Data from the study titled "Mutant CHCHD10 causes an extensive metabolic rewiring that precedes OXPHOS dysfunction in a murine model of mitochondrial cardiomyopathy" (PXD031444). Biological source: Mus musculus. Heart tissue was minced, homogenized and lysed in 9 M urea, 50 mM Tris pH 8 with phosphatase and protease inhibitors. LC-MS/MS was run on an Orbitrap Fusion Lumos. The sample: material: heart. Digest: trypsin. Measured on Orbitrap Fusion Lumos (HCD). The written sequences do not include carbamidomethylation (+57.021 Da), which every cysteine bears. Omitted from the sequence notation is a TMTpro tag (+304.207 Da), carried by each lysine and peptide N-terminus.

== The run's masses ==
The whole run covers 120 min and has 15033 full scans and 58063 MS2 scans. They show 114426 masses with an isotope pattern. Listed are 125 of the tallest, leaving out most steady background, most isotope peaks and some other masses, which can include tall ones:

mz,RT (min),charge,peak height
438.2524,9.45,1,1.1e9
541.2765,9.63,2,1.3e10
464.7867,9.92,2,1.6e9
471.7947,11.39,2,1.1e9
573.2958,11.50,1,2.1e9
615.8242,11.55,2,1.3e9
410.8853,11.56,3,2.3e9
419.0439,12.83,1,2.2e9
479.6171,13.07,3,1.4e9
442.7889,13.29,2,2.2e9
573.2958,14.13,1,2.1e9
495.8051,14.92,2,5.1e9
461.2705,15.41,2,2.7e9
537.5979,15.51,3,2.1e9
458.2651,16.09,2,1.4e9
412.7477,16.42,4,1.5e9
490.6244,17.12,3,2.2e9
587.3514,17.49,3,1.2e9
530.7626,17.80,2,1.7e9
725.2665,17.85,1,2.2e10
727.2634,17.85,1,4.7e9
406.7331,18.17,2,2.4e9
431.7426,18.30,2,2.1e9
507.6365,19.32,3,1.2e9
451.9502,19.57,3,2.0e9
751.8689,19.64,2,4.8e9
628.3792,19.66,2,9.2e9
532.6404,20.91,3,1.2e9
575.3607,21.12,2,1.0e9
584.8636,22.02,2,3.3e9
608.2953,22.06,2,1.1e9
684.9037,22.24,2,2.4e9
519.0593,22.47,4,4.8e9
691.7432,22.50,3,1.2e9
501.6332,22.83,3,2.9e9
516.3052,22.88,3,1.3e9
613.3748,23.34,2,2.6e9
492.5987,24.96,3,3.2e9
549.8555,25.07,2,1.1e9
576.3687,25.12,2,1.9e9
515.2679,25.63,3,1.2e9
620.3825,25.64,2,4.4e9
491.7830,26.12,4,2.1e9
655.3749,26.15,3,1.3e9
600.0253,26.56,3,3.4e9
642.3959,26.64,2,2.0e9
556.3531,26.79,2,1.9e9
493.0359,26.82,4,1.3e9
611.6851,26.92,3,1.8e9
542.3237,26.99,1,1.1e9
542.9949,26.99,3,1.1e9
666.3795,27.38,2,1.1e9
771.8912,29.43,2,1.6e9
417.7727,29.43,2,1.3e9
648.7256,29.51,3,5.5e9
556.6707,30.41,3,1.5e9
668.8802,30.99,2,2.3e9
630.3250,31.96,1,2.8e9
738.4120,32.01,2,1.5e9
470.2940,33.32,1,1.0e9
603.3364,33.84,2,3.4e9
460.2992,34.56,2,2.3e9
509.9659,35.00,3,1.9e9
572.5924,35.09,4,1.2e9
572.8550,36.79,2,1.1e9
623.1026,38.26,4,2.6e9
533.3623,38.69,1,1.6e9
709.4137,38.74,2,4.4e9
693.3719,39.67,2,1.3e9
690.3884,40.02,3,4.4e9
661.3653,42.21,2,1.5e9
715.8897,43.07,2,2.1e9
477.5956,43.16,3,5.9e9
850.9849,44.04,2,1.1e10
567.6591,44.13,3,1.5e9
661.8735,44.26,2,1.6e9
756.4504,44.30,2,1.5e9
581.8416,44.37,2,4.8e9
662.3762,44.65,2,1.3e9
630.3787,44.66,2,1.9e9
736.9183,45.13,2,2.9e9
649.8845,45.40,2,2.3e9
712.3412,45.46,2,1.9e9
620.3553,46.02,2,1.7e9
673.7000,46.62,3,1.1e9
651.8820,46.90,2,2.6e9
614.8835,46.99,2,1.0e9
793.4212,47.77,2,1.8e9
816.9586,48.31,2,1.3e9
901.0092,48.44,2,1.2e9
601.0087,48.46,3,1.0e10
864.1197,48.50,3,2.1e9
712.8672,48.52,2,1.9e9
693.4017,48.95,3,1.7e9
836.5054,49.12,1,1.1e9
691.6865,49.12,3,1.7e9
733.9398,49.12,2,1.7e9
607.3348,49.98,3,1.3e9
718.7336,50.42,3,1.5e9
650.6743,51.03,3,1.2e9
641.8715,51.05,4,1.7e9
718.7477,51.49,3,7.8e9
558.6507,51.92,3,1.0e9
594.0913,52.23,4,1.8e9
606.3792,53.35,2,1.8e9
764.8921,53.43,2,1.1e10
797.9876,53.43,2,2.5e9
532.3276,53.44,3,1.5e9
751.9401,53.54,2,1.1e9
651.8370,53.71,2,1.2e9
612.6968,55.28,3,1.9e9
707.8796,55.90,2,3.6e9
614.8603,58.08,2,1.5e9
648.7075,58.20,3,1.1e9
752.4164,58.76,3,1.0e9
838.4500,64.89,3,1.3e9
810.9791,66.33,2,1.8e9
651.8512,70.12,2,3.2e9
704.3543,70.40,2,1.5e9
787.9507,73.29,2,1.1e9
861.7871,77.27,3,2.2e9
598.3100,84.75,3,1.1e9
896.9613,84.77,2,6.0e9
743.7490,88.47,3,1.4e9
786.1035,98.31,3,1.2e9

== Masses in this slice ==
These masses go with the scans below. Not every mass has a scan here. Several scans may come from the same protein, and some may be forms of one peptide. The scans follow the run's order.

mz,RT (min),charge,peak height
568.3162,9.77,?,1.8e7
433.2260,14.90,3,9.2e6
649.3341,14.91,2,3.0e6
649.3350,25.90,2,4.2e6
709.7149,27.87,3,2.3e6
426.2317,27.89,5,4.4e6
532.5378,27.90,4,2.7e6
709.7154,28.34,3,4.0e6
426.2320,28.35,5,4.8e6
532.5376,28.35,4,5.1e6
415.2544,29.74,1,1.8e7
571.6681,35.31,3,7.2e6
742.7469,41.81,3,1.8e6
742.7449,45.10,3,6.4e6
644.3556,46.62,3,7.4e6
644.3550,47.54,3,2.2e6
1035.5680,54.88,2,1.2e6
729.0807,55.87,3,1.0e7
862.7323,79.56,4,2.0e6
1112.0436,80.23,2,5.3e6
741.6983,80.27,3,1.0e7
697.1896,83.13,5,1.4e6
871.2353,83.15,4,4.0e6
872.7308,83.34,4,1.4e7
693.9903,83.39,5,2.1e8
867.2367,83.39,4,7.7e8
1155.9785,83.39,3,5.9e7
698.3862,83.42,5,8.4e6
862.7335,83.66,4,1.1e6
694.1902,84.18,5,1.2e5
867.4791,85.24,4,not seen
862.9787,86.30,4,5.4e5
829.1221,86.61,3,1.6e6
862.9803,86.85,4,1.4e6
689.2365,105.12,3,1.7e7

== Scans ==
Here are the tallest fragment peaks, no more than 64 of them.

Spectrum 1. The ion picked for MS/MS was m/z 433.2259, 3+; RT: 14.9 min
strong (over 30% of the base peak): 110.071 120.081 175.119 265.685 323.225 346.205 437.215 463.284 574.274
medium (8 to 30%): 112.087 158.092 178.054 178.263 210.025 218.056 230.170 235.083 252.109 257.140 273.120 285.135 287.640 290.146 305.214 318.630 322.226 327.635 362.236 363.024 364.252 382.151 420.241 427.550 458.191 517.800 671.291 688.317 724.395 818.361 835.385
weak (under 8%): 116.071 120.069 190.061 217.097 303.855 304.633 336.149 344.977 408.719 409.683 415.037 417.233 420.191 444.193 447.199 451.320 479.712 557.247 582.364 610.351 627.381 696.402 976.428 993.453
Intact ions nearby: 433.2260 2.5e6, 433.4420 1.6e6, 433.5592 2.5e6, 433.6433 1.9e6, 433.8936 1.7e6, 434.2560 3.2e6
Call: ASFNHFDR
Chance of being right: 99%
Identified fragments: 110.071 (H immonium); 112.087 (R-NH3 immonium); 120.081 (F immonium); 158.092 (y1-NH3); 175.119 (y1); 252.109 (int. NH); 257.140 (int. HF-CO); 273.120 (y2-NH3); 285.135 (int. HF); 287.640 (y4²⁺); 290.146 (y2); 305.214 (cleaved tag); 336.149 (y5-NH3²⁺); 409.683 (y6-NH3²⁺); 420.191 (y3-NH3); 427.550 (precursor-NH3³⁺); 437.215 (y3); 463.284 (b2); 557.247 (y4-NH3); 574.274 (y4); 610.351 (b3); 671.291 (y5-NH3); 688.317 (y5); 696.402 (a4); 724.395 (b4); 818.361 (y6-NH3); 835.385 (y6)

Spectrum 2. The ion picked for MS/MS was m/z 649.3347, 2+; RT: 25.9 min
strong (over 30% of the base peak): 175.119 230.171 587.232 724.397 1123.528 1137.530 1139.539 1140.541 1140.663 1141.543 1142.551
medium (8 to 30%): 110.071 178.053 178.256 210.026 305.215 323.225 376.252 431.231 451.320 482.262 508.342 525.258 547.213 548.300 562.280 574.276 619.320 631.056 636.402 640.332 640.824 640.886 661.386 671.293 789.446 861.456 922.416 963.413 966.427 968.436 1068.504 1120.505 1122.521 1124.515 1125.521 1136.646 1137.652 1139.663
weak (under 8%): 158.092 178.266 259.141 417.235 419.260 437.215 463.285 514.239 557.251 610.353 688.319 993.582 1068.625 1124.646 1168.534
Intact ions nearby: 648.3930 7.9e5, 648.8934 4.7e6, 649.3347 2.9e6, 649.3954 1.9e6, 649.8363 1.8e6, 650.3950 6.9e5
The same neutral mass as scan 1, in a different charge state, but 11 min later. Recurring here: that scan's b2, b3, b4, y1, y3, y4 and y5.
Call: ASFNHFDR
Chance of being right: 99%
Identified fragments: 110.071 (H immonium); 158.092 (y1-NH3); 175.119 (y1); 305.215 (cleaved tag); 376.252 (b1); 431.231 (b5²⁺); 437.215 (y3); 463.285 (b2); 557.251 (y4-NH3); 562.280 (b7²⁺); 574.276 (y4); 610.353 (b3); 640.332 (precursor-H2O²⁺); 640.824 (precursor-NH3²⁺); 671.293 (y5-NH3); 688.319 (y5); 724.397 (b4); 861.456 (b5); 922.416 (y7)

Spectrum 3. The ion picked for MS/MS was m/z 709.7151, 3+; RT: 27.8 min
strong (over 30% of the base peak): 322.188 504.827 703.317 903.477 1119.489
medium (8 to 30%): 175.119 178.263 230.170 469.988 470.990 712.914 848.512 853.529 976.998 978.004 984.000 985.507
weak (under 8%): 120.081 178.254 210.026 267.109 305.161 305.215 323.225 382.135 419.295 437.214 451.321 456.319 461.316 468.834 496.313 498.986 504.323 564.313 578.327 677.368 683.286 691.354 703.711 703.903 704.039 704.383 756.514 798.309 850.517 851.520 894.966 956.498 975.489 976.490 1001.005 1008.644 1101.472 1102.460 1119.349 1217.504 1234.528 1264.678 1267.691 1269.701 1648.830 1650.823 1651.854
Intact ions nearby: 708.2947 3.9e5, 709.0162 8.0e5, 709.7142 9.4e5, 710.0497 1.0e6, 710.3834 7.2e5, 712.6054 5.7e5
Call: RKN(deam)GLMDHEDFR
Chance of being right: 99%
Identified fragments: 120.081 (F immonium); 175.119 (y1); 267.109 (int. HE); 305.161 (y2-NH3); 305.215 (cleaved tag); 322.188 (y2); 382.135 (int. DHE); 437.214 (y3); 461.316 (b1); 496.313 (b3-NH3²⁺); 504.827 (b3²⁺); 703.317 (y5); 703.711 (precursor-H2O³⁺); 703.903 (b7-H2O²⁺); 704.039 (precursor-NH3³⁺); 712.914 (b7²⁺); 894.966 (b10-NH3²⁺); 903.477 (b10²⁺); 1008.644 (b3); 1101.472 (y9-H2O); 1102.460 (y9-NH3); 1119.489 (y9); 1234.528 (y10)

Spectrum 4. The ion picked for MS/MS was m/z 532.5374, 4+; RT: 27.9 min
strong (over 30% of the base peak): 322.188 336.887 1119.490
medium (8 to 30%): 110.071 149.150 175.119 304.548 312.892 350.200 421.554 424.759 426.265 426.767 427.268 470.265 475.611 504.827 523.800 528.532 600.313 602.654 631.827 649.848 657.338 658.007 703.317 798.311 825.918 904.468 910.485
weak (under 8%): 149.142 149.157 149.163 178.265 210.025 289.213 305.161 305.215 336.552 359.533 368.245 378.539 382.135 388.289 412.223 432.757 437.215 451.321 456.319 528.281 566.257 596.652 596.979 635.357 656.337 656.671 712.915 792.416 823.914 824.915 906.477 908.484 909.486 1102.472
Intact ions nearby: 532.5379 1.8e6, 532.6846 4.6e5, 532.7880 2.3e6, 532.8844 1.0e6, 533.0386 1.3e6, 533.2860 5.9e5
Same neutral mass as scan 3, in a different charge state and at about the same time. Shared peaks include scan 3's b3²⁺, b7²⁺, y1, y2, y3, y5 and y9.
Call: RKN(deam)GLMDHEDFR
Chance of being right: 99%
Identified fragments: 110.071 (H immonium); 175.119 (y1); 305.161 (y2-NH3); 305.215 (cleaved tag); 322.188 (y2); 336.887 (b3³⁺); 382.135 (int. DHE); 437.215 (y3); 475.611 (b7³⁺); 504.827 (b3²⁺); 528.281 (precursor-NH3⁴⁺); 528.532 (precursor-NH3⁴⁺ M+1); 566.257 (y4); 602.654 (b10³⁺); 703.317 (y5); 712.915 (b7²⁺); 824.915 (y11-H2O²⁺); 1102.472 (y9-NH3); 1119.490 (y9)

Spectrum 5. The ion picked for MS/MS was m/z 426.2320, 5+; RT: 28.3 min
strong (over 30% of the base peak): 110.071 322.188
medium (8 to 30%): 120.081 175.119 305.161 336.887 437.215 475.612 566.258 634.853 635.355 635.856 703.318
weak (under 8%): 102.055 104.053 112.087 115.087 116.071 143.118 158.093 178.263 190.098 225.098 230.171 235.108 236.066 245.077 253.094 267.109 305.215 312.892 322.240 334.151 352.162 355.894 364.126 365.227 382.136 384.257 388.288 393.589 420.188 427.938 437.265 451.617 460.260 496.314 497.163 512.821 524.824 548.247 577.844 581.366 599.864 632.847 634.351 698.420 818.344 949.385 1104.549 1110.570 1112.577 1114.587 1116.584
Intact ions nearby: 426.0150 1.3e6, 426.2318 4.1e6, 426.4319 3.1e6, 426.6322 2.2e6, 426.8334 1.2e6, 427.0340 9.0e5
The same neutral mass as scan 3, at another charge. The peaks in common include scan 3's y1, y2, y3 and y5.
Call: RKN(deam)GLMDHEDFR
Chance of being right: 90%
Identified fragments: 102.055 (E immonium); 104.053 (M immonium); 110.071 (H immonium); 112.087 (R-NH3 immonium); 120.081 (F immonium); 158.093 (y1-NH3); 175.119 (y1); 225.098 (int. DH-CO); 235.108 (y5³⁺); 245.077 (int. ED); 253.094 (int. DH); 267.109 (int. HE); 305.161 (y2-NH3); 305.215 (cleaved tag); 322.188 (y2); 336.887 (b3³⁺); 352.162 (y5²⁺); 355.894 (b4³⁺); 364.126 (int. DHE-H2O); 382.136 (int. DHE); 393.589 (b5³⁺); 420.188 (y3-NH3); 437.215 (y3); 437.265 (b6³⁺); 475.612 (b7³⁺); 496.314 (b3-NH3²⁺); 497.163 (int. DHED); 524.824 (b4-NH3²⁺); 548.247 (y4-H2O); 566.258 (y4); 581.366 (b5-NH3²⁺); 703.318 (y5); 818.344 (y6); 949.385 (y7)

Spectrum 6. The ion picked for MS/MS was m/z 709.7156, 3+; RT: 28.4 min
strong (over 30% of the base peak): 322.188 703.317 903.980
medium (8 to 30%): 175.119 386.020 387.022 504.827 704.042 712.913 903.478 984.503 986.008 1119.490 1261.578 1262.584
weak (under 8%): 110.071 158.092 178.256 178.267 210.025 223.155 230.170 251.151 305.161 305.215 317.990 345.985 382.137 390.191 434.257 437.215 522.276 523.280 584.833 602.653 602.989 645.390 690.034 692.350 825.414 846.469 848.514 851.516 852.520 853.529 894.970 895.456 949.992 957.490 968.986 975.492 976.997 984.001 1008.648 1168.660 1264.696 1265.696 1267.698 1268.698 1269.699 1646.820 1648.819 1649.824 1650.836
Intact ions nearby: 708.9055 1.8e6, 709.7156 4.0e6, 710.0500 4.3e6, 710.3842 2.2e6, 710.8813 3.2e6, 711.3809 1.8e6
The same neutral mass as scan 5, at another charge and at about the same time. Recurring here: that scan's y1, y2, y3 and y5.
Call: RKN(deam)GLMDHEDFR
Chance of being right: 70%
Also possible: something unlisted (30%)
Identified fragments: 110.071 (H immonium); 158.092 (y1-NH3); 175.119 (y1); 305.161 (y2-NH3); 305.215 (cleaved tag); 322.188 (y2); 382.137 (int. DHE); 437.215 (y3); 504.827 (b3²⁺); 703.317 (y5); 704.042 (precursor-NH3³⁺); 712.913 (b7²⁺); 894.970 (b10-NH3²⁺); 903.478 (b10²⁺); 903.980 (b10²⁺ M+1); 1008.648 (b3); 1119.490 (y9); 1648.819 (y11-H2O); 1649.824 (y11-H2O M+1); 1650.836 (y11-H2O M+2)

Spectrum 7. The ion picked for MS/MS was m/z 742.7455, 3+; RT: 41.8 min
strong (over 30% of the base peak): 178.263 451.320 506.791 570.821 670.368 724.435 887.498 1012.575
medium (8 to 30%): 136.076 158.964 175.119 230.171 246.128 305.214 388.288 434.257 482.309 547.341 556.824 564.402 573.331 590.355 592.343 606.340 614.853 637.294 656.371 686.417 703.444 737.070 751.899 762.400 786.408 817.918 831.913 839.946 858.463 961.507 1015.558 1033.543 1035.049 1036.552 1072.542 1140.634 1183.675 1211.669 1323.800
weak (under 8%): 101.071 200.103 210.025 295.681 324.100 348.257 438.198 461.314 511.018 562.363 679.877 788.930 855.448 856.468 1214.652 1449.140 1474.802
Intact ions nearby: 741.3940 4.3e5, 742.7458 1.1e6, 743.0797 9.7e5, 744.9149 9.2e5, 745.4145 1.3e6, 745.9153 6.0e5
Call: RELPPDQAQYCIK
Chance of being right: 99%
Identified fragments: 101.071 (Q immonium); 136.076 (Y immonium); 200.103 (int. QA); 295.681 (b2²⁺); 305.214 (cleaved tag); 324.100 (int. YC); 438.198 (int. PPDQ); 451.320 (y1); 461.314 (b1); 506.791 (b6²⁺); 562.363 (a2); 564.402 (y2); 570.821 (b7²⁺); 573.331 (b2-NH3); 590.355 (b2); 606.340 (b8²⁺); 637.294 (int. PPDQAQ); 670.368 (b9²⁺); 686.417 (b3-NH3); 703.444 (b3); 724.435 (y3); 737.070 (precursor-NH3³⁺); 751.899 (b10²⁺); 762.400 (y10²⁺); 831.913 (b11²⁺); 887.498 (y4); 1012.575 (b6); 1015.558 (y5); 1140.634 (b7); 1183.675 (a8); 1211.669 (b8); 1214.652 (y7)

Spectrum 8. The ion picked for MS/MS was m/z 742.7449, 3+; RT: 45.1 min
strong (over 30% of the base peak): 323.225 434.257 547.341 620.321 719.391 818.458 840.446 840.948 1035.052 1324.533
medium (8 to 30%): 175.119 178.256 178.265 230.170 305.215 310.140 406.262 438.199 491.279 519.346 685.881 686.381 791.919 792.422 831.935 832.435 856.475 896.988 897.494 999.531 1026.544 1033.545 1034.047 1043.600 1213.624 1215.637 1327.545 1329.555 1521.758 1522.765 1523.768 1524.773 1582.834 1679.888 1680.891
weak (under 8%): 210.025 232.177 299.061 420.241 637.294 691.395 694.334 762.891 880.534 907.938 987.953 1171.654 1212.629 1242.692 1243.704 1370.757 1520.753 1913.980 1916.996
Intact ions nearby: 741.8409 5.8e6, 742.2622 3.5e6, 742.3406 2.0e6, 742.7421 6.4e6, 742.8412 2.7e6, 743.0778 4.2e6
Call: ELPPDQAQYCIKR
Chance of being right: 99%
Identified fragments: 175.119 (y1); 305.215 (cleaved tag); 310.140 (int. PPD); 406.262 (a1); 434.257 (b1); 438.199 (int. PPDQ); 519.346 (a2); 547.341 (b2); 637.294 (int. PPDQAQ); 685.881 (y8²⁺); 686.381 (y8²⁺ M+1); 791.919 (y10²⁺); 792.422 (y10²⁺ M+1); 831.935 (y11-NH3²⁺); 832.435 (y11-NH3²⁺ M+1); 840.446 (y11²⁺); 840.948 (y11²⁺ M+1); 856.475 (b5); 880.534 (y4); 896.988 (y12²⁺); 897.494 (y12²⁺ M+1); 1043.600 (y5); 1171.654 (y6); 1242.692 (y7); 1243.704 (y7 M+1); 1370.757 (y8); 1582.834 (y10); 1679.888 (y11); 1680.891 (y11 M+1)

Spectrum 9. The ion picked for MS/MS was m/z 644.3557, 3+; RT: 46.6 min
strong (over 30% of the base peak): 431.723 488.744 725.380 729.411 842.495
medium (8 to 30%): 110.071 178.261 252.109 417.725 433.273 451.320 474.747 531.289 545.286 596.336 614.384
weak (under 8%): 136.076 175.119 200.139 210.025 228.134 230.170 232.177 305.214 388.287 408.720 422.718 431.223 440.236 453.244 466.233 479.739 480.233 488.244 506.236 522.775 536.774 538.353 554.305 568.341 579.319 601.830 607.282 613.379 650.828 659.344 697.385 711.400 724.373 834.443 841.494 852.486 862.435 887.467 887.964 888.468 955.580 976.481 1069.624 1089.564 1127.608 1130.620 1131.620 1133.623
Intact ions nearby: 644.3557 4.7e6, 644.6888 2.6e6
Call: QYEHNIIN(deam)YK
Chance of being right: 99%
Identified fragments: 110.071 (H immonium); 136.076 (Y immonium); 200.139 (int. NI-CO); 228.134 (int. NI); 252.109 (int. HN); 305.214 (cleaved tag); 422.718 (b4-H2O²⁺); 431.723 (b4²⁺); 433.273 (b1); 451.320 (y1); 479.739 (b5-H2O²⁺); 480.233 (b5-NH3²⁺); 488.744 (b5²⁺); 536.774 (b6-NH3²⁺); 545.286 (b6²⁺); 568.341 (a2); 596.336 (b2); 601.830 (b7²⁺); 614.384 (y2); 650.828 (b8-NH3²⁺); 659.344 (b8²⁺); 697.385 (a3); 711.400 (y3-H2O); 725.380 (b3); 729.411 (y3); 834.443 (a4); 842.495 (y4); 862.435 (b4); 955.580 (y5); 976.481 (b5); 1069.624 (y6); 1089.564 (b6)

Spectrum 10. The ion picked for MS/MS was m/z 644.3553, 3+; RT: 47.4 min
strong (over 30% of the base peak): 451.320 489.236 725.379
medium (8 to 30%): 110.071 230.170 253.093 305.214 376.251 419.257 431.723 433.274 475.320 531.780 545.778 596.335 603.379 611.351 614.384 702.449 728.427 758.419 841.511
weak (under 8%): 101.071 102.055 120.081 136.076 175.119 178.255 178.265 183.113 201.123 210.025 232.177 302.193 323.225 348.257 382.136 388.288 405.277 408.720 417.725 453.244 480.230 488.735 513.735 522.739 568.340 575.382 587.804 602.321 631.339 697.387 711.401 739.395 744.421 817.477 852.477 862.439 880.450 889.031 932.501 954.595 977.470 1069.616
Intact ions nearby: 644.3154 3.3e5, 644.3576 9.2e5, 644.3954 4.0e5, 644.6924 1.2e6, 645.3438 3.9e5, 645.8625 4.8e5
The same precursor as scan 9. A modification may sit on another residue here, which would move the fragments between the two sites. Recurring here: scan 9's b1, b2, b3, b4, b4²⁺, y1, y2 and y6.
Call: QYEHN(deam)IINYK
Chance of being right: 99%
Identified fragments: 101.071 (Q immonium); 102.055 (E immonium); 110.071 (H immonium); 136.076 (Y immonium); 253.093 (int. HN(deam)); 305.214 (cleaved tag); 382.136 (int. EHN(deam)); 405.277 (a1); 431.723 (b4²⁺); 433.274 (b1); 451.320 (y1); 480.230 (b5-H2O²⁺); 489.236 (b5²⁺); 545.778 (b6²⁺); 568.340 (a2); 596.335 (b2); 602.321 (b7²⁺); 614.384 (y2); 697.387 (a3); 711.401 (y3-NH3); 725.379 (b3); 728.427 (y3); 841.511 (y4); 862.439 (b4); 954.595 (y5); 977.470 (b5); 1069.616 (y6)

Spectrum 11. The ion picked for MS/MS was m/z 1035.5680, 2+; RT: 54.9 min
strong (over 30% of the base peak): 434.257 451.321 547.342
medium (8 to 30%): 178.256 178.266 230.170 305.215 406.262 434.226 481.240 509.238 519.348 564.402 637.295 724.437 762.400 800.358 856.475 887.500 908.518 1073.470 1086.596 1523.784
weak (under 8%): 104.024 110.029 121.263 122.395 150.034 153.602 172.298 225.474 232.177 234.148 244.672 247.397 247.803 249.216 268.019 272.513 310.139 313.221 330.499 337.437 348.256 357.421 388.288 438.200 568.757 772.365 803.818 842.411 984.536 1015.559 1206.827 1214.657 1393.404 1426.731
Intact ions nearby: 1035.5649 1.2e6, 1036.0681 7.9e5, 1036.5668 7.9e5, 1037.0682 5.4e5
Against scan 8, this peptide measures about 156.09 Da lighter. The peaks in common include scan 8's b1, b2 and b5. Moved by the same mass: that scan's y4 to 724.437 (y3 here), y5 to 887.500 (y4 here), y6 to 1015.559 (y5 here), y7 to 1086.596 (y6 here), y8 to 1214.657 (y7 here).
Call: ELPPDQAQYCIK
Chance of being right: 99%
Identified fragments: 305.215 (cleaved tag); 310.139 (int. PPD); 406.262 (a1); 434.257 (b1); 438.200 (int. PPDQ); 451.321 (y1); 509.238 (int. PPDQA); 519.348 (a2); 547.342 (b2); 564.402 (y2); 637.295 (int. PPDQAQ); 724.437 (y3); 762.400 (y10²⁺); 856.475 (b5); 887.500 (y4); 984.536 (b6); 1015.559 (y5); 1086.596 (y6); 1214.657 (y7); 1426.731 (y9); 1523.784 (y10)

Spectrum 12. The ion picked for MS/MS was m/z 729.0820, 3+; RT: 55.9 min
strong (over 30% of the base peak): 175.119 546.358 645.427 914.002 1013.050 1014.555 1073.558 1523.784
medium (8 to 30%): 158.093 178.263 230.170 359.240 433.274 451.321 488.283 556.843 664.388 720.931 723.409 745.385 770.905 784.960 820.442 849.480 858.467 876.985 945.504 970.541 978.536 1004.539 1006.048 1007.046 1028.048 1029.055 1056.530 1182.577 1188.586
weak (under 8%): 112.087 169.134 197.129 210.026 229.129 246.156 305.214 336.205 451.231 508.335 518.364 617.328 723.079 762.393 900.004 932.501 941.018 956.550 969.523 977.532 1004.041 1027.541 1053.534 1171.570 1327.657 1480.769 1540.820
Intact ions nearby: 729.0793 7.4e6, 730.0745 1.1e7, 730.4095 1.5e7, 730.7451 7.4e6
Call: QLVPVRDQSLQEELAR
Chance of being right: 99%
Identified fragments: 112.087 (R-NH3 immonium); 158.093 (y1-NH3); 169.134 (int. VP-CO); 175.119 (y1); 197.129 (int. VP); 229.129 (y2-NH3); 246.156 (y2); 305.214 (cleaved tag); 359.240 (y3); 433.274 (b1); 488.283 (y4); 518.364 (a2); 546.358 (b2); 556.843 (b7²⁺); 617.328 (y5); 645.427 (b3); 664.388 (b9²⁺); 720.931 (b10²⁺); 723.079 (precursor-H2O³⁺); 723.409 (precursor-NH3³⁺); 745.385 (y6); 762.393 (y13-NH3²⁺); 770.905 (y13²⁺); 784.960 (b11²⁺); 820.442 (y14²⁺); 849.480 (b12²⁺); 858.467 (y7); 876.985 (y15²⁺); 914.002 (b13²⁺); 945.504 (y8); 970.541 (b14²⁺); 1056.530 (y9-NH3); 1073.558 (y9); 1171.570 (y10-NH3); 1188.586 (y10); 1327.657 (y11-NH3); 1523.784 (y13-NH3); 1540.820 (y13)

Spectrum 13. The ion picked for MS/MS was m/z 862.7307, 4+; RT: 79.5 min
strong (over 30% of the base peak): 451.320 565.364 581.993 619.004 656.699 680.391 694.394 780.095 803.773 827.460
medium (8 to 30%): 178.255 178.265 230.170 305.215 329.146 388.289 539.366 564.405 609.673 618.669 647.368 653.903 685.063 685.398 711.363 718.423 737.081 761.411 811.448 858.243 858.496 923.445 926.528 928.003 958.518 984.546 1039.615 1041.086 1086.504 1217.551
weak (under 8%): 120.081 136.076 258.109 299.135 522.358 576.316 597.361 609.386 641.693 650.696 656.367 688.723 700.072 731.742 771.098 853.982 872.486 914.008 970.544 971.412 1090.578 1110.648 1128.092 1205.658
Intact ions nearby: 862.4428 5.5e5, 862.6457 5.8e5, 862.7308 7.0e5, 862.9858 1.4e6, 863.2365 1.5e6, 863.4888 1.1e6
Call: NNIDKLEGD(-h2o)HQLIQEALVFDNK
Chance of being right: 80%
Also possible: something unlisted (20%)
Identified fragments: 120.081 (F immonium); 258.109 (int. QE); 305.215 (cleaved tag); 329.146 (int. QEA); 451.320 (y1); 565.364 (y2); 576.316 (b10³⁺); 597.361 (b5²⁺); 619.004 (b11³⁺); 653.903 (b6²⁺); 656.699 (b12³⁺); 680.391 (y3); 694.394 (b13³⁺); 718.423 (b7²⁺); 737.081 (b14³⁺); 761.411 (b4); 780.095 (b15³⁺); 803.773 (b16³⁺); 827.460 (y4); 926.528 (y5); 928.003 (b11²⁺); 984.546 (b12²⁺); 1039.615 (y6); 1041.086 (b13²⁺); 1110.648 (y7)

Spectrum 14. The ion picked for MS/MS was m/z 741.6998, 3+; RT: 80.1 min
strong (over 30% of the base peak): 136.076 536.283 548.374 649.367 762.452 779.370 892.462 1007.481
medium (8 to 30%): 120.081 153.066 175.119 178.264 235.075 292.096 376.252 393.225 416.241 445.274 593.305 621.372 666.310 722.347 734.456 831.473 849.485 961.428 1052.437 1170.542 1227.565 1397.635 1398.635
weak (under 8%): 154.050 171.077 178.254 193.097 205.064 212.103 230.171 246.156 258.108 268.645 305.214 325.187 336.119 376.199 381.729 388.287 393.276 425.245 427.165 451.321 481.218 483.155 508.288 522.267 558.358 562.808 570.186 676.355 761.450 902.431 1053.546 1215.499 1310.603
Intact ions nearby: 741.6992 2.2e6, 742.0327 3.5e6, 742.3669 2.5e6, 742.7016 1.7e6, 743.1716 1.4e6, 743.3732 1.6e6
Call: ACLISM(ox)GYDLGEAEFAR
Chance of being right: 99%
Identified fragments: 120.081 (F immonium); 136.076 (Y immonium); 175.119 (y1); 205.064 (int. M(ox)G); 235.075 (int. SM(ox)); 246.156 (y2); 258.108 (int. GEA); 292.096 (int. SM(ox)G); 305.214 (cleaved tag); 336.119 (int. GYD); 376.199 (y3-NH3); 376.252 (b1); 393.225 (y3); 483.155 (int. M(ox)GYD); 508.288 (a2); 522.267 (y4); 536.283 (b2); 593.305 (y5); 621.372 (a3); 649.367 (b3); 722.347 (y6); 734.456 (a4); 762.452 (b4); 779.370 (y7); 831.473 (b5-H2O); 849.485 (b5); 892.462 (y8); 1007.481 (y9); 1053.546 (b7); 1170.542 (y10); 1227.565 (y11); 1310.603 (y12-CH4SO); 1397.635 (y13-CH4SO); 1398.635 (y13-CH4SO M+1)

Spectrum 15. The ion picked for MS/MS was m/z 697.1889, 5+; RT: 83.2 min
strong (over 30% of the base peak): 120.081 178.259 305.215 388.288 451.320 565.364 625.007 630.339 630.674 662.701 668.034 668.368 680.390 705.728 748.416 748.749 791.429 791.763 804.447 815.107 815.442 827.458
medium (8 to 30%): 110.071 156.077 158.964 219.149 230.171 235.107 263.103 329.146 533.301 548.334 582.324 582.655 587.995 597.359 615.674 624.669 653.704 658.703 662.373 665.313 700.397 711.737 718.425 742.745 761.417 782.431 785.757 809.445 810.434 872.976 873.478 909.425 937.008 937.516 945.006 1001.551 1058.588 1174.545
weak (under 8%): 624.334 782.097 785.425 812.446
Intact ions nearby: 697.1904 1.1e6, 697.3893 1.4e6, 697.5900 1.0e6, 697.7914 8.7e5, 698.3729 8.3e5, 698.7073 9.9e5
Call: not identified

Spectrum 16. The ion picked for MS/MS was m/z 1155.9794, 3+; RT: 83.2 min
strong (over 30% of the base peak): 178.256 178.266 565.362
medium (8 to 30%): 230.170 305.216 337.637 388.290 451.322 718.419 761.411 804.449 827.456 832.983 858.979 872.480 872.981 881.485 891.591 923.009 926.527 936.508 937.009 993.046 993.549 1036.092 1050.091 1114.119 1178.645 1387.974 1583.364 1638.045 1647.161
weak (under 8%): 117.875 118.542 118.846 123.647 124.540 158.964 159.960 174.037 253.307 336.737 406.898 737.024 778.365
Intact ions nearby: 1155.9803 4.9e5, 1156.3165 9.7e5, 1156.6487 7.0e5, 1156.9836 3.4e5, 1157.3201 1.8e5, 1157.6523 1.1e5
Call: NNIDKLEGDHQLIQEALVFDNK
Chance of being right: 99%
Identified fragments: 305.216 (cleaved tag); 451.322 (y1); 565.362 (y2); 718.419 (b7²⁺); 761.411 (b4); 804.449 (b9²⁺); 827.456 (y4); 872.981 (b10²⁺); 926.527 (y5); 937.009 (b11²⁺); 993.549 (b12²⁺); 1050.091 (b13²⁺); 1114.119 (b14²⁺); 1178.645 (b15²⁺)

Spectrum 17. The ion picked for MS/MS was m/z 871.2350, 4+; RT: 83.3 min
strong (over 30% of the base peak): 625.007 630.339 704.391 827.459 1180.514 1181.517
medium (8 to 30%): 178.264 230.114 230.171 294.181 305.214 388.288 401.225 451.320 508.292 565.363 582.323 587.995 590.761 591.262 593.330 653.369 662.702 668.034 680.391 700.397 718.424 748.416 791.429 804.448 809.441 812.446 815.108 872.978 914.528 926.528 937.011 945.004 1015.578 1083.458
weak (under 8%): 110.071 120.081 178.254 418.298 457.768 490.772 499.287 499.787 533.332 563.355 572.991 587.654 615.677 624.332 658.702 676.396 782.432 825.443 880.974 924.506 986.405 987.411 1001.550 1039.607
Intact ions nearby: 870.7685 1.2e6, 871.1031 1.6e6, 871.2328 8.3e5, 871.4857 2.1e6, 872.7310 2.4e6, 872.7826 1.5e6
Compared with scan 16, the neutral mass is about 15.99 Da heavier. The peaks in common include that scan's b7²⁺, b9²⁺, y1, y2, y4 and y5. Shifted by that mass, divided by the ion's charge: that scan's b10²⁺ to 880.974, b11²⁺ to 945.004, b12²⁺ to 1001.550.
Call: NNIDKLEGDH(ox)QLIQEALVFDNK
Chance of being right: 70%
Also possible: something unlisted (30%)
Identified fragments: 110.071 (H immonium); 120.081 (F immonium); 305.214 (cleaved tag); 451.320 (y1); 508.292 (int. H(ox)QLI); 565.363 (y2); 587.654 (b10³⁺); 630.339 (b11³⁺); 668.034 (b12³⁺); 680.391 (y3); 718.424 (b7²⁺); 748.416 (b14³⁺); 791.429 (b15³⁺); 804.448 (b9²⁺); 809.441 (y4-H2O); 815.108 (b16³⁺); 827.459 (y4); 880.974 (b10²⁺); 926.528 (y5); 945.004 (b11²⁺); 1001.550 (b12²⁺); 1039.607 (y6)

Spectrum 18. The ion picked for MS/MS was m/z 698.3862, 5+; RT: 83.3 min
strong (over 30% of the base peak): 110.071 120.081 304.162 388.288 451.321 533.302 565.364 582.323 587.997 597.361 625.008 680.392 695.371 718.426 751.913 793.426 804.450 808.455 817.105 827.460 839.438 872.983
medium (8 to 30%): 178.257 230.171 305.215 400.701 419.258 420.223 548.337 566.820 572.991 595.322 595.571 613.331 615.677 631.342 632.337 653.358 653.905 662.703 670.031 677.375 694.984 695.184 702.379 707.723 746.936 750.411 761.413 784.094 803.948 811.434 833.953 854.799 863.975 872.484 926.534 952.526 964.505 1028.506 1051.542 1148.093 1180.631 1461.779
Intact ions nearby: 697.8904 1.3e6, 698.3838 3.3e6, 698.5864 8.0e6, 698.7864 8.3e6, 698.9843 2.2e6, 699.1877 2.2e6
Call: unknown

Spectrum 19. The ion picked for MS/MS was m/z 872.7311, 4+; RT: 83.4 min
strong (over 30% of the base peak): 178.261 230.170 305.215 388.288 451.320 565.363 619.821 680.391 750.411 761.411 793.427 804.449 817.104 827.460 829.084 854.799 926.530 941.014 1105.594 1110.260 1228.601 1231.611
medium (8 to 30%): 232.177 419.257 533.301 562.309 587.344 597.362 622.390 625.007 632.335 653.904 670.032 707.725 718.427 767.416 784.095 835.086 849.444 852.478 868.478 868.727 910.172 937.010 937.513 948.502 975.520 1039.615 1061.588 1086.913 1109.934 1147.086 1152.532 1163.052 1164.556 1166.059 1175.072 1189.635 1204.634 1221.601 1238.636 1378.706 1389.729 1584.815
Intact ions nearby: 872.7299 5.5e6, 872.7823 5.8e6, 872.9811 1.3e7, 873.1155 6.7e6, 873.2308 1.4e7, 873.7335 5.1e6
Call: no reliable match

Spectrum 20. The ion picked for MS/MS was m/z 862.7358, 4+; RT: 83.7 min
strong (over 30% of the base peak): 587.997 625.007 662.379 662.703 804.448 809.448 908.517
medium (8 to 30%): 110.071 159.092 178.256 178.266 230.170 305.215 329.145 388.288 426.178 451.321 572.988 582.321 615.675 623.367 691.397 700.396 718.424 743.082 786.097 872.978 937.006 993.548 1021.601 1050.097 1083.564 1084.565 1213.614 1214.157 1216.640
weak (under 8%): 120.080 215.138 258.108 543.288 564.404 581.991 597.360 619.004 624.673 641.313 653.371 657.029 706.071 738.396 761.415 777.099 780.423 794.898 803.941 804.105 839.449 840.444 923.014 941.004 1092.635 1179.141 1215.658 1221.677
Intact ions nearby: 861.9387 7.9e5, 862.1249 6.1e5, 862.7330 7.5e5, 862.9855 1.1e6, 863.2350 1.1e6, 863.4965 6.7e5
Against scan 16, this peptide measures about 18.00 Da lighter. The peaks in common include scan 16's b4, b7²⁺, b9²⁺, b10²⁺, b11²⁺, b12²⁺, b13²⁺ and y1. Shifted by that mass: scan 16's y4 to 809.448, y5 to 908.517.
Call: NNIDKLEGDHQLIQEALVFD(-h2o)NK
Chance of being right: 90%
Identified fragments: 110.071 (H immonium); 120.080 (F immonium); 258.108 (int. QE); 305.215 (cleaved tag); 329.145 (int. QEA); 451.321 (y1); 582.321 (b10³⁺); 597.360 (b5²⁺); 625.007 (b11³⁺); 662.379 (y3); 662.703 (b12³⁺); 700.396 (b13³⁺); 718.424 (b7²⁺); 743.082 (b14³⁺); 761.415 (b4); 786.097 (b15³⁺); 804.448 (b9²⁺); 809.448 (y4); 872.978 (b10²⁺); 908.517 (y5); 937.006 (b11²⁺); 993.548 (b12²⁺); 1021.601 (y6); 1050.097 (b13²⁺); 1092.635 (y7); 1214.157 (b16²⁺); 1221.677 (y8)

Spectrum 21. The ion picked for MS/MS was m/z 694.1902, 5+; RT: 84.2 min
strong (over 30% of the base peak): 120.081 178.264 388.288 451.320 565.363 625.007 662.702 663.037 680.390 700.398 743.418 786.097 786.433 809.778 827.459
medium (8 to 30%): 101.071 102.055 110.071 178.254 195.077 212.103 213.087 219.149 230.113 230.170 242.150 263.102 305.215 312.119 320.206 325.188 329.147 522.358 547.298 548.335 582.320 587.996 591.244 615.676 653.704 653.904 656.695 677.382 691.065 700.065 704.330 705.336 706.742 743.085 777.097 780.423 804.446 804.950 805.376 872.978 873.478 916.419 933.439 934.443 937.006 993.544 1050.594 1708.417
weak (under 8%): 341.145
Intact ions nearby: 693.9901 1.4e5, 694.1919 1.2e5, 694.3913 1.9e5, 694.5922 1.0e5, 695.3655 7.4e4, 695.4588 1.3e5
Call: NNIDKLEGDHQLIQEALVFDNK picked at isotope +1
Chance of being right: 98%
Identified fragments: 101.071 (Q immonium); 102.055 (E immonium); 110.071 (H immonium); 120.081 (F immonium); 242.150 (int. QL); 263.102 (int. FD); 305.215 (cleaved tag); 329.147 (int. QEA); 451.320 (y1); 548.335 (y2-NH3); 565.363 (y2); 582.320 (b10³⁺); 625.007 (b11³⁺); 653.904 (b6²⁺); 662.702 (b12³⁺); 663.037 (b12³⁺ M+1); 680.390 (y3); 700.398 (b13³⁺); 743.085 (b14³⁺); 743.418 (b14³⁺ M+1); 786.097 (b15³⁺); 786.433 (b15³⁺ M+1); 804.446 (b9²⁺); 804.950 (b9²⁺ M+1); 809.778 (b16³⁺); 827.459 (y4); 872.978 (b10²⁺); 873.478 (b10²⁺ M+1); 937.006 (b11²⁺); 993.544 (b12²⁺)

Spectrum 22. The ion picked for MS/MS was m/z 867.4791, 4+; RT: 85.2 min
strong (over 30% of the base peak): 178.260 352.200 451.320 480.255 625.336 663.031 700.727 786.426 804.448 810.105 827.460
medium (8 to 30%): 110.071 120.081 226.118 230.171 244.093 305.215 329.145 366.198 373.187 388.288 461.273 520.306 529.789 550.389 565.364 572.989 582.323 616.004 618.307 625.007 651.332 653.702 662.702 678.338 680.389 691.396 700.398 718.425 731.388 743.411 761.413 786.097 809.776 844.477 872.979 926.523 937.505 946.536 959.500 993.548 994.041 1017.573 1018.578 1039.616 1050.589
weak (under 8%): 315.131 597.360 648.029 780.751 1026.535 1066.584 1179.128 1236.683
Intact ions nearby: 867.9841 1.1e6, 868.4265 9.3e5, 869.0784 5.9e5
Relative to scan 16, this peptide measures about 0.97 Da heavier. Recurring here: scan 16's b4, b7²⁺, b9²⁺, b10²⁺, y1, y2, y4 and y5. Moved by the same mass, divided by the ion's charge: scan 16's b11²⁺ to 937.505, b12²⁺ to 994.041, b13²⁺ to 1050.589, b15²⁺ to 1179.128.
Call: NNIDKLEGDHQ(deam)LIQEALVFDNK
Chance of being right: 98%
Identified fragments: 110.071 (H immonium); 120.081 (F immonium); 305.215 (cleaved tag); 329.145 (int. QEA); 451.320 (y1); 520.306 (y6²⁺); 565.364 (y2); 582.323 (b10³⁺); 597.360 (b5²⁺); 625.336 (b11³⁺); 663.031 (b12³⁺); 680.389 (y3); 700.727 (b13³⁺); 718.425 (b7²⁺); 743.411 (b14³⁺); 761.413 (b4); 786.426 (b15³⁺); 804.448 (b9²⁺); 810.105 (b16³⁺); 827.460 (y4); 872.979 (b10²⁺); 926.523 (y5); 937.505 (b11²⁺); 994.041 (b12²⁺); 1039.616 (y6); 1050.589 (b13²⁺); 1179.128 (b15²⁺)

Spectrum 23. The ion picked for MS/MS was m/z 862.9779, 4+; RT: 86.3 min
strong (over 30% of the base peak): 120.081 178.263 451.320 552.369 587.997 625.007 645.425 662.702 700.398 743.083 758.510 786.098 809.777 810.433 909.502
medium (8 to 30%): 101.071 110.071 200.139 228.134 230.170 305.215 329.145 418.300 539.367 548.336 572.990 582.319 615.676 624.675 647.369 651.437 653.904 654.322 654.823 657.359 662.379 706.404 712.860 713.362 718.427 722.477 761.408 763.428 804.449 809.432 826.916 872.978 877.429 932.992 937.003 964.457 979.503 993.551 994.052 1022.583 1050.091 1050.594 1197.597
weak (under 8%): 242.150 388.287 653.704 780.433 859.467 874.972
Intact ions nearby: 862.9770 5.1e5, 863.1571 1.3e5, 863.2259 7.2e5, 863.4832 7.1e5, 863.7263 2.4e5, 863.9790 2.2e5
Against scan 16, this peptide measures about 17.03 Da lighter. Shared peaks include scan 16's b4, b7²⁺, b9²⁺, b10²⁺, b11²⁺, b12²⁺, b13²⁺ and y1. Moved by the same mass: scan 16's y2 to 548.336, y4 to 810.433, y5 to 909.502.
Call: NNIDKLEGDHQLIQEALVFDN(-nh3)K
Chance of being right: 75%
Also possible: something unlisted (25%)
Identified fragments: 101.071 (Q immonium); 110.071 (H immonium); 120.081 (F immonium); 200.139 (int. NI-CO); 228.134 (int. NI); 242.150 (int. QL); 305.215 (cleaved tag); 329.145 (int. QEA); 451.320 (y1); 548.336 (y2); 582.319 (b10³⁺); 625.007 (b11³⁺); 653.904 (b6²⁺); 662.702 (b12³⁺); 700.398 (b13³⁺); 718.427 (b7²⁺); 743.083 (b14³⁺); 761.408 (b4); 780.433 (y11-NH3²⁺); 786.098 (b15³⁺); 804.449 (b9²⁺); 809.777 (b16³⁺); 810.433 (y4); 872.978 (b10²⁺); 909.502 (y5); 937.003 (b11²⁺); 993.551 (b12²⁺); 994.052 (b12²⁺ M+1); 1022.583 (y6); 1050.091 (b13²⁺); 1050.594 (b13²⁺ M+1)

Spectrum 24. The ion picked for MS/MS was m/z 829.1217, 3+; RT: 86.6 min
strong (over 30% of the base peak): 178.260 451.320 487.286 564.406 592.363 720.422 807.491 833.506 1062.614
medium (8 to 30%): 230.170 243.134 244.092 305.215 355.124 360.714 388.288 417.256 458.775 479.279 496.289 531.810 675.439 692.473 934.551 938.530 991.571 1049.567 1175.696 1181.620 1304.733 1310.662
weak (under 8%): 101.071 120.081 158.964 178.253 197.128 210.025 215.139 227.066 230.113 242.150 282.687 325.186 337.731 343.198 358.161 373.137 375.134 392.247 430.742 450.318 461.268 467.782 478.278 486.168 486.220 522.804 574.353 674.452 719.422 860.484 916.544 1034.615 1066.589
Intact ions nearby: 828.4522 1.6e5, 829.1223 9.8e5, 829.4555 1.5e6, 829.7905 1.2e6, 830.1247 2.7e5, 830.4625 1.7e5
Call: SSIQITGALEDQMN(deam)QLK
Chance of being right: 99%
Identified fragments: 101.071 (Q immonium); 197.128 (int. IT-H2O); 215.139 (int. IT); 230.113 (int. TGA); 242.150 (int. IQ); 243.134 (int. LE); 244.092 (int. DQ); 305.215 (cleaved tag); 325.186 (int. QIT-H2O); 343.198 (int. QIT); 355.124 (int. EDQ-H2O); 358.161 (int. LED); 373.137 (int. EDQ); 375.134 (int. DQM); 392.247 (b1); 451.320 (y1); 461.268 (b2-H2O); 479.279 (b2); 486.220 (int. LEDQ); 564.406 (y2); 574.353 (b3-H2O); 592.363 (b3); 674.452 (y3-H2O); 675.439 (y3-NH3); 720.422 (b4); 807.491 (y4); 833.506 (b5); 916.544 (b6-H2O); 934.551 (b6); 938.530 (y5); 991.571 (b7); 1034.615 (a8); 1049.567 (y6-NH3); 1062.614 (b8); 1066.589 (y6); 1175.696 (b9); 1181.620 (y7); 1304.733 (b10); 1310.662 (y8)

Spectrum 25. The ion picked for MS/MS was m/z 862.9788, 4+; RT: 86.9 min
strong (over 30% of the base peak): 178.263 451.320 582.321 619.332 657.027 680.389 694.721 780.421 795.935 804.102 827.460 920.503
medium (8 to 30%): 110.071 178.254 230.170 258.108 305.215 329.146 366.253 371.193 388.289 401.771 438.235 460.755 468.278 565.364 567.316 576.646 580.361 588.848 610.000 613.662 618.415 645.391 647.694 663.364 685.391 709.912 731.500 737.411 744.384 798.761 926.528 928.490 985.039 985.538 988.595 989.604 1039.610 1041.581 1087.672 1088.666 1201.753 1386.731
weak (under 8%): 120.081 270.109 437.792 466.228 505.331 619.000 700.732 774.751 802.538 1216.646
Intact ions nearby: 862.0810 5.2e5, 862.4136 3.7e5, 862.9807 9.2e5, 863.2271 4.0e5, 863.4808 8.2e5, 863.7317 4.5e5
Call: N(-nh3)NIDKLEGDHQLIQEALVFDNK
Chance of being right: 35%
Also possible: NN(-nh3)IDKLEGDHQLIQEALVFDNK (35%); something unlisted (30%)
Identified fragments (first sequence): 110.071 (H immonium); 120.081 (F immonium); 258.108 (int. QE); 305.215 (cleaved tag); 329.146 (int. QEA); 371.193 (int. IQE); 451.320 (y1); 565.364 (y2); 576.646 (b10³⁺); 588.848 (b5²⁺); 619.332 (b11³⁺); 645.391 (b6²⁺); 657.027 (b12³⁺); 663.364 (y3-NH3); 680.389 (y3); 694.721 (b13³⁺); 709.912 (b7²⁺); 737.411 (b14³⁺); 744.384 (b4); 780.421 (b15³⁺); 795.935 (b9²⁺); 804.102 (b16³⁺); 827.460 (y4); 926.528 (y5); 928.490 (b11²⁺); 985.039 (b12²⁺); 985.538 (b12²⁺ M+1); 1039.610 (y6); 1041.581 (b13²⁺)

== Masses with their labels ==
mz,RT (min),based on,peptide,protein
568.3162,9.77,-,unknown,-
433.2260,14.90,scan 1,ASFNHFDR,Actn2 (or a close relative)
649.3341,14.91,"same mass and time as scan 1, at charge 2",ASFNHFDR,Actn2 (or a close relative)
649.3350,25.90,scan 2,ASFNHFDR,Actn2 (or a close relative)
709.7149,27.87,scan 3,RKN(deam)GLMDHEDFR,Actn2
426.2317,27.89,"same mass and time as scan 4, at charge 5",RKN(deam)GLMDHEDFR,Actn2
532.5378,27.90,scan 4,RKN(deam)GLMDHEDFR,Actn2
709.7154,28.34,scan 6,RKN(deam)GLMDHEDFR (uncertain),"Actn2, if the peptide is right"
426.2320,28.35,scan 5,RKN(deam)GLMDHEDFR,Actn2
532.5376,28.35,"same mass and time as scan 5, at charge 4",RKN(deam)GLMDHEDFR,Actn2
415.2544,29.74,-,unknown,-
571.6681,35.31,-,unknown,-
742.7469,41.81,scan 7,RELPPDQAQYCIK,Actn2
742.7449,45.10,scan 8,ELPPDQAQYCIKR,Actn2
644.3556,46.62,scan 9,QYEHNIIN(deam)YK,Actn2
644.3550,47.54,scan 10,QYEHN(deam)IINYK,Actn2
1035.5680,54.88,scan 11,ELPPDQAQYCIK,Actn2
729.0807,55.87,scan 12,QLVPVRDQSLQEELAR,Actn2
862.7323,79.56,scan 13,NNIDKLEGD(-h2o)HQLIQEALVFDNK (uncertain),"Actn2, if the peptide is right"
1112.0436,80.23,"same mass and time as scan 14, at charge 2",ACLISM(ox)GYDLGEAEFAR,Actn2
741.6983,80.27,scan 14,ACLISM(ox)GYDLGEAEFAR,Actn2
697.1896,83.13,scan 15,unknown,-
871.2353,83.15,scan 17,NNIDKLEGDH(ox)QLIQEALVFDNK (uncertain),"Actn2, if the peptide is right"
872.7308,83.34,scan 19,unknown,-
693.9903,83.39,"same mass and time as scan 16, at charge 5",NNIDKLEGDHQLIQEALVFDNK,Actn2
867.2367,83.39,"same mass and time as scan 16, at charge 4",NNIDKLEGDHQLIQEALVFDNK,Actn2
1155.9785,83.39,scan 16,NNIDKLEGDHQLIQEALVFDNK,Actn2
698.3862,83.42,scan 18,unknown,-
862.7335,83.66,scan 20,NNIDKLEGDHQLIQEALVFD(-h2o)NK,Actn2
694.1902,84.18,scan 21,NNIDKLEGDHQLIQEALVFDNK picked at isotope +1,Actn2
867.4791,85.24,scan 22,NNIDKLEGDHQ(deam)LIQEALVFDNK,Actn2
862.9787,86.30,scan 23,NNIDKLEGDHQLIQEALVFDN(-nh3)K (uncertain),"Actn2, if the peptide is right"
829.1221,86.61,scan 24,SSIQITGALEDQMN(deam)QLK,Actn2
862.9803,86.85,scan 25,N(-nh3)NIDKLEGDHQLIQEALVFDNK (only a guess),"Actn2, if the peptide is right"
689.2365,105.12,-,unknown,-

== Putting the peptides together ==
- Scans 1, 2, 3, 4, 5, 7, 8, 9, 10, 11, 12, 14, 16, 20, 21, 22 and 24: 10 peptides of Alpha-actinin-2 (Actn2, Q9JI91). These scans cover residues 616-631, 663-711, 760-796 and 852-865 of its 894 residues. 1 of the peptides could also come from a close relative. Scans 6, 13, 17, 23 and 25 may belong here too.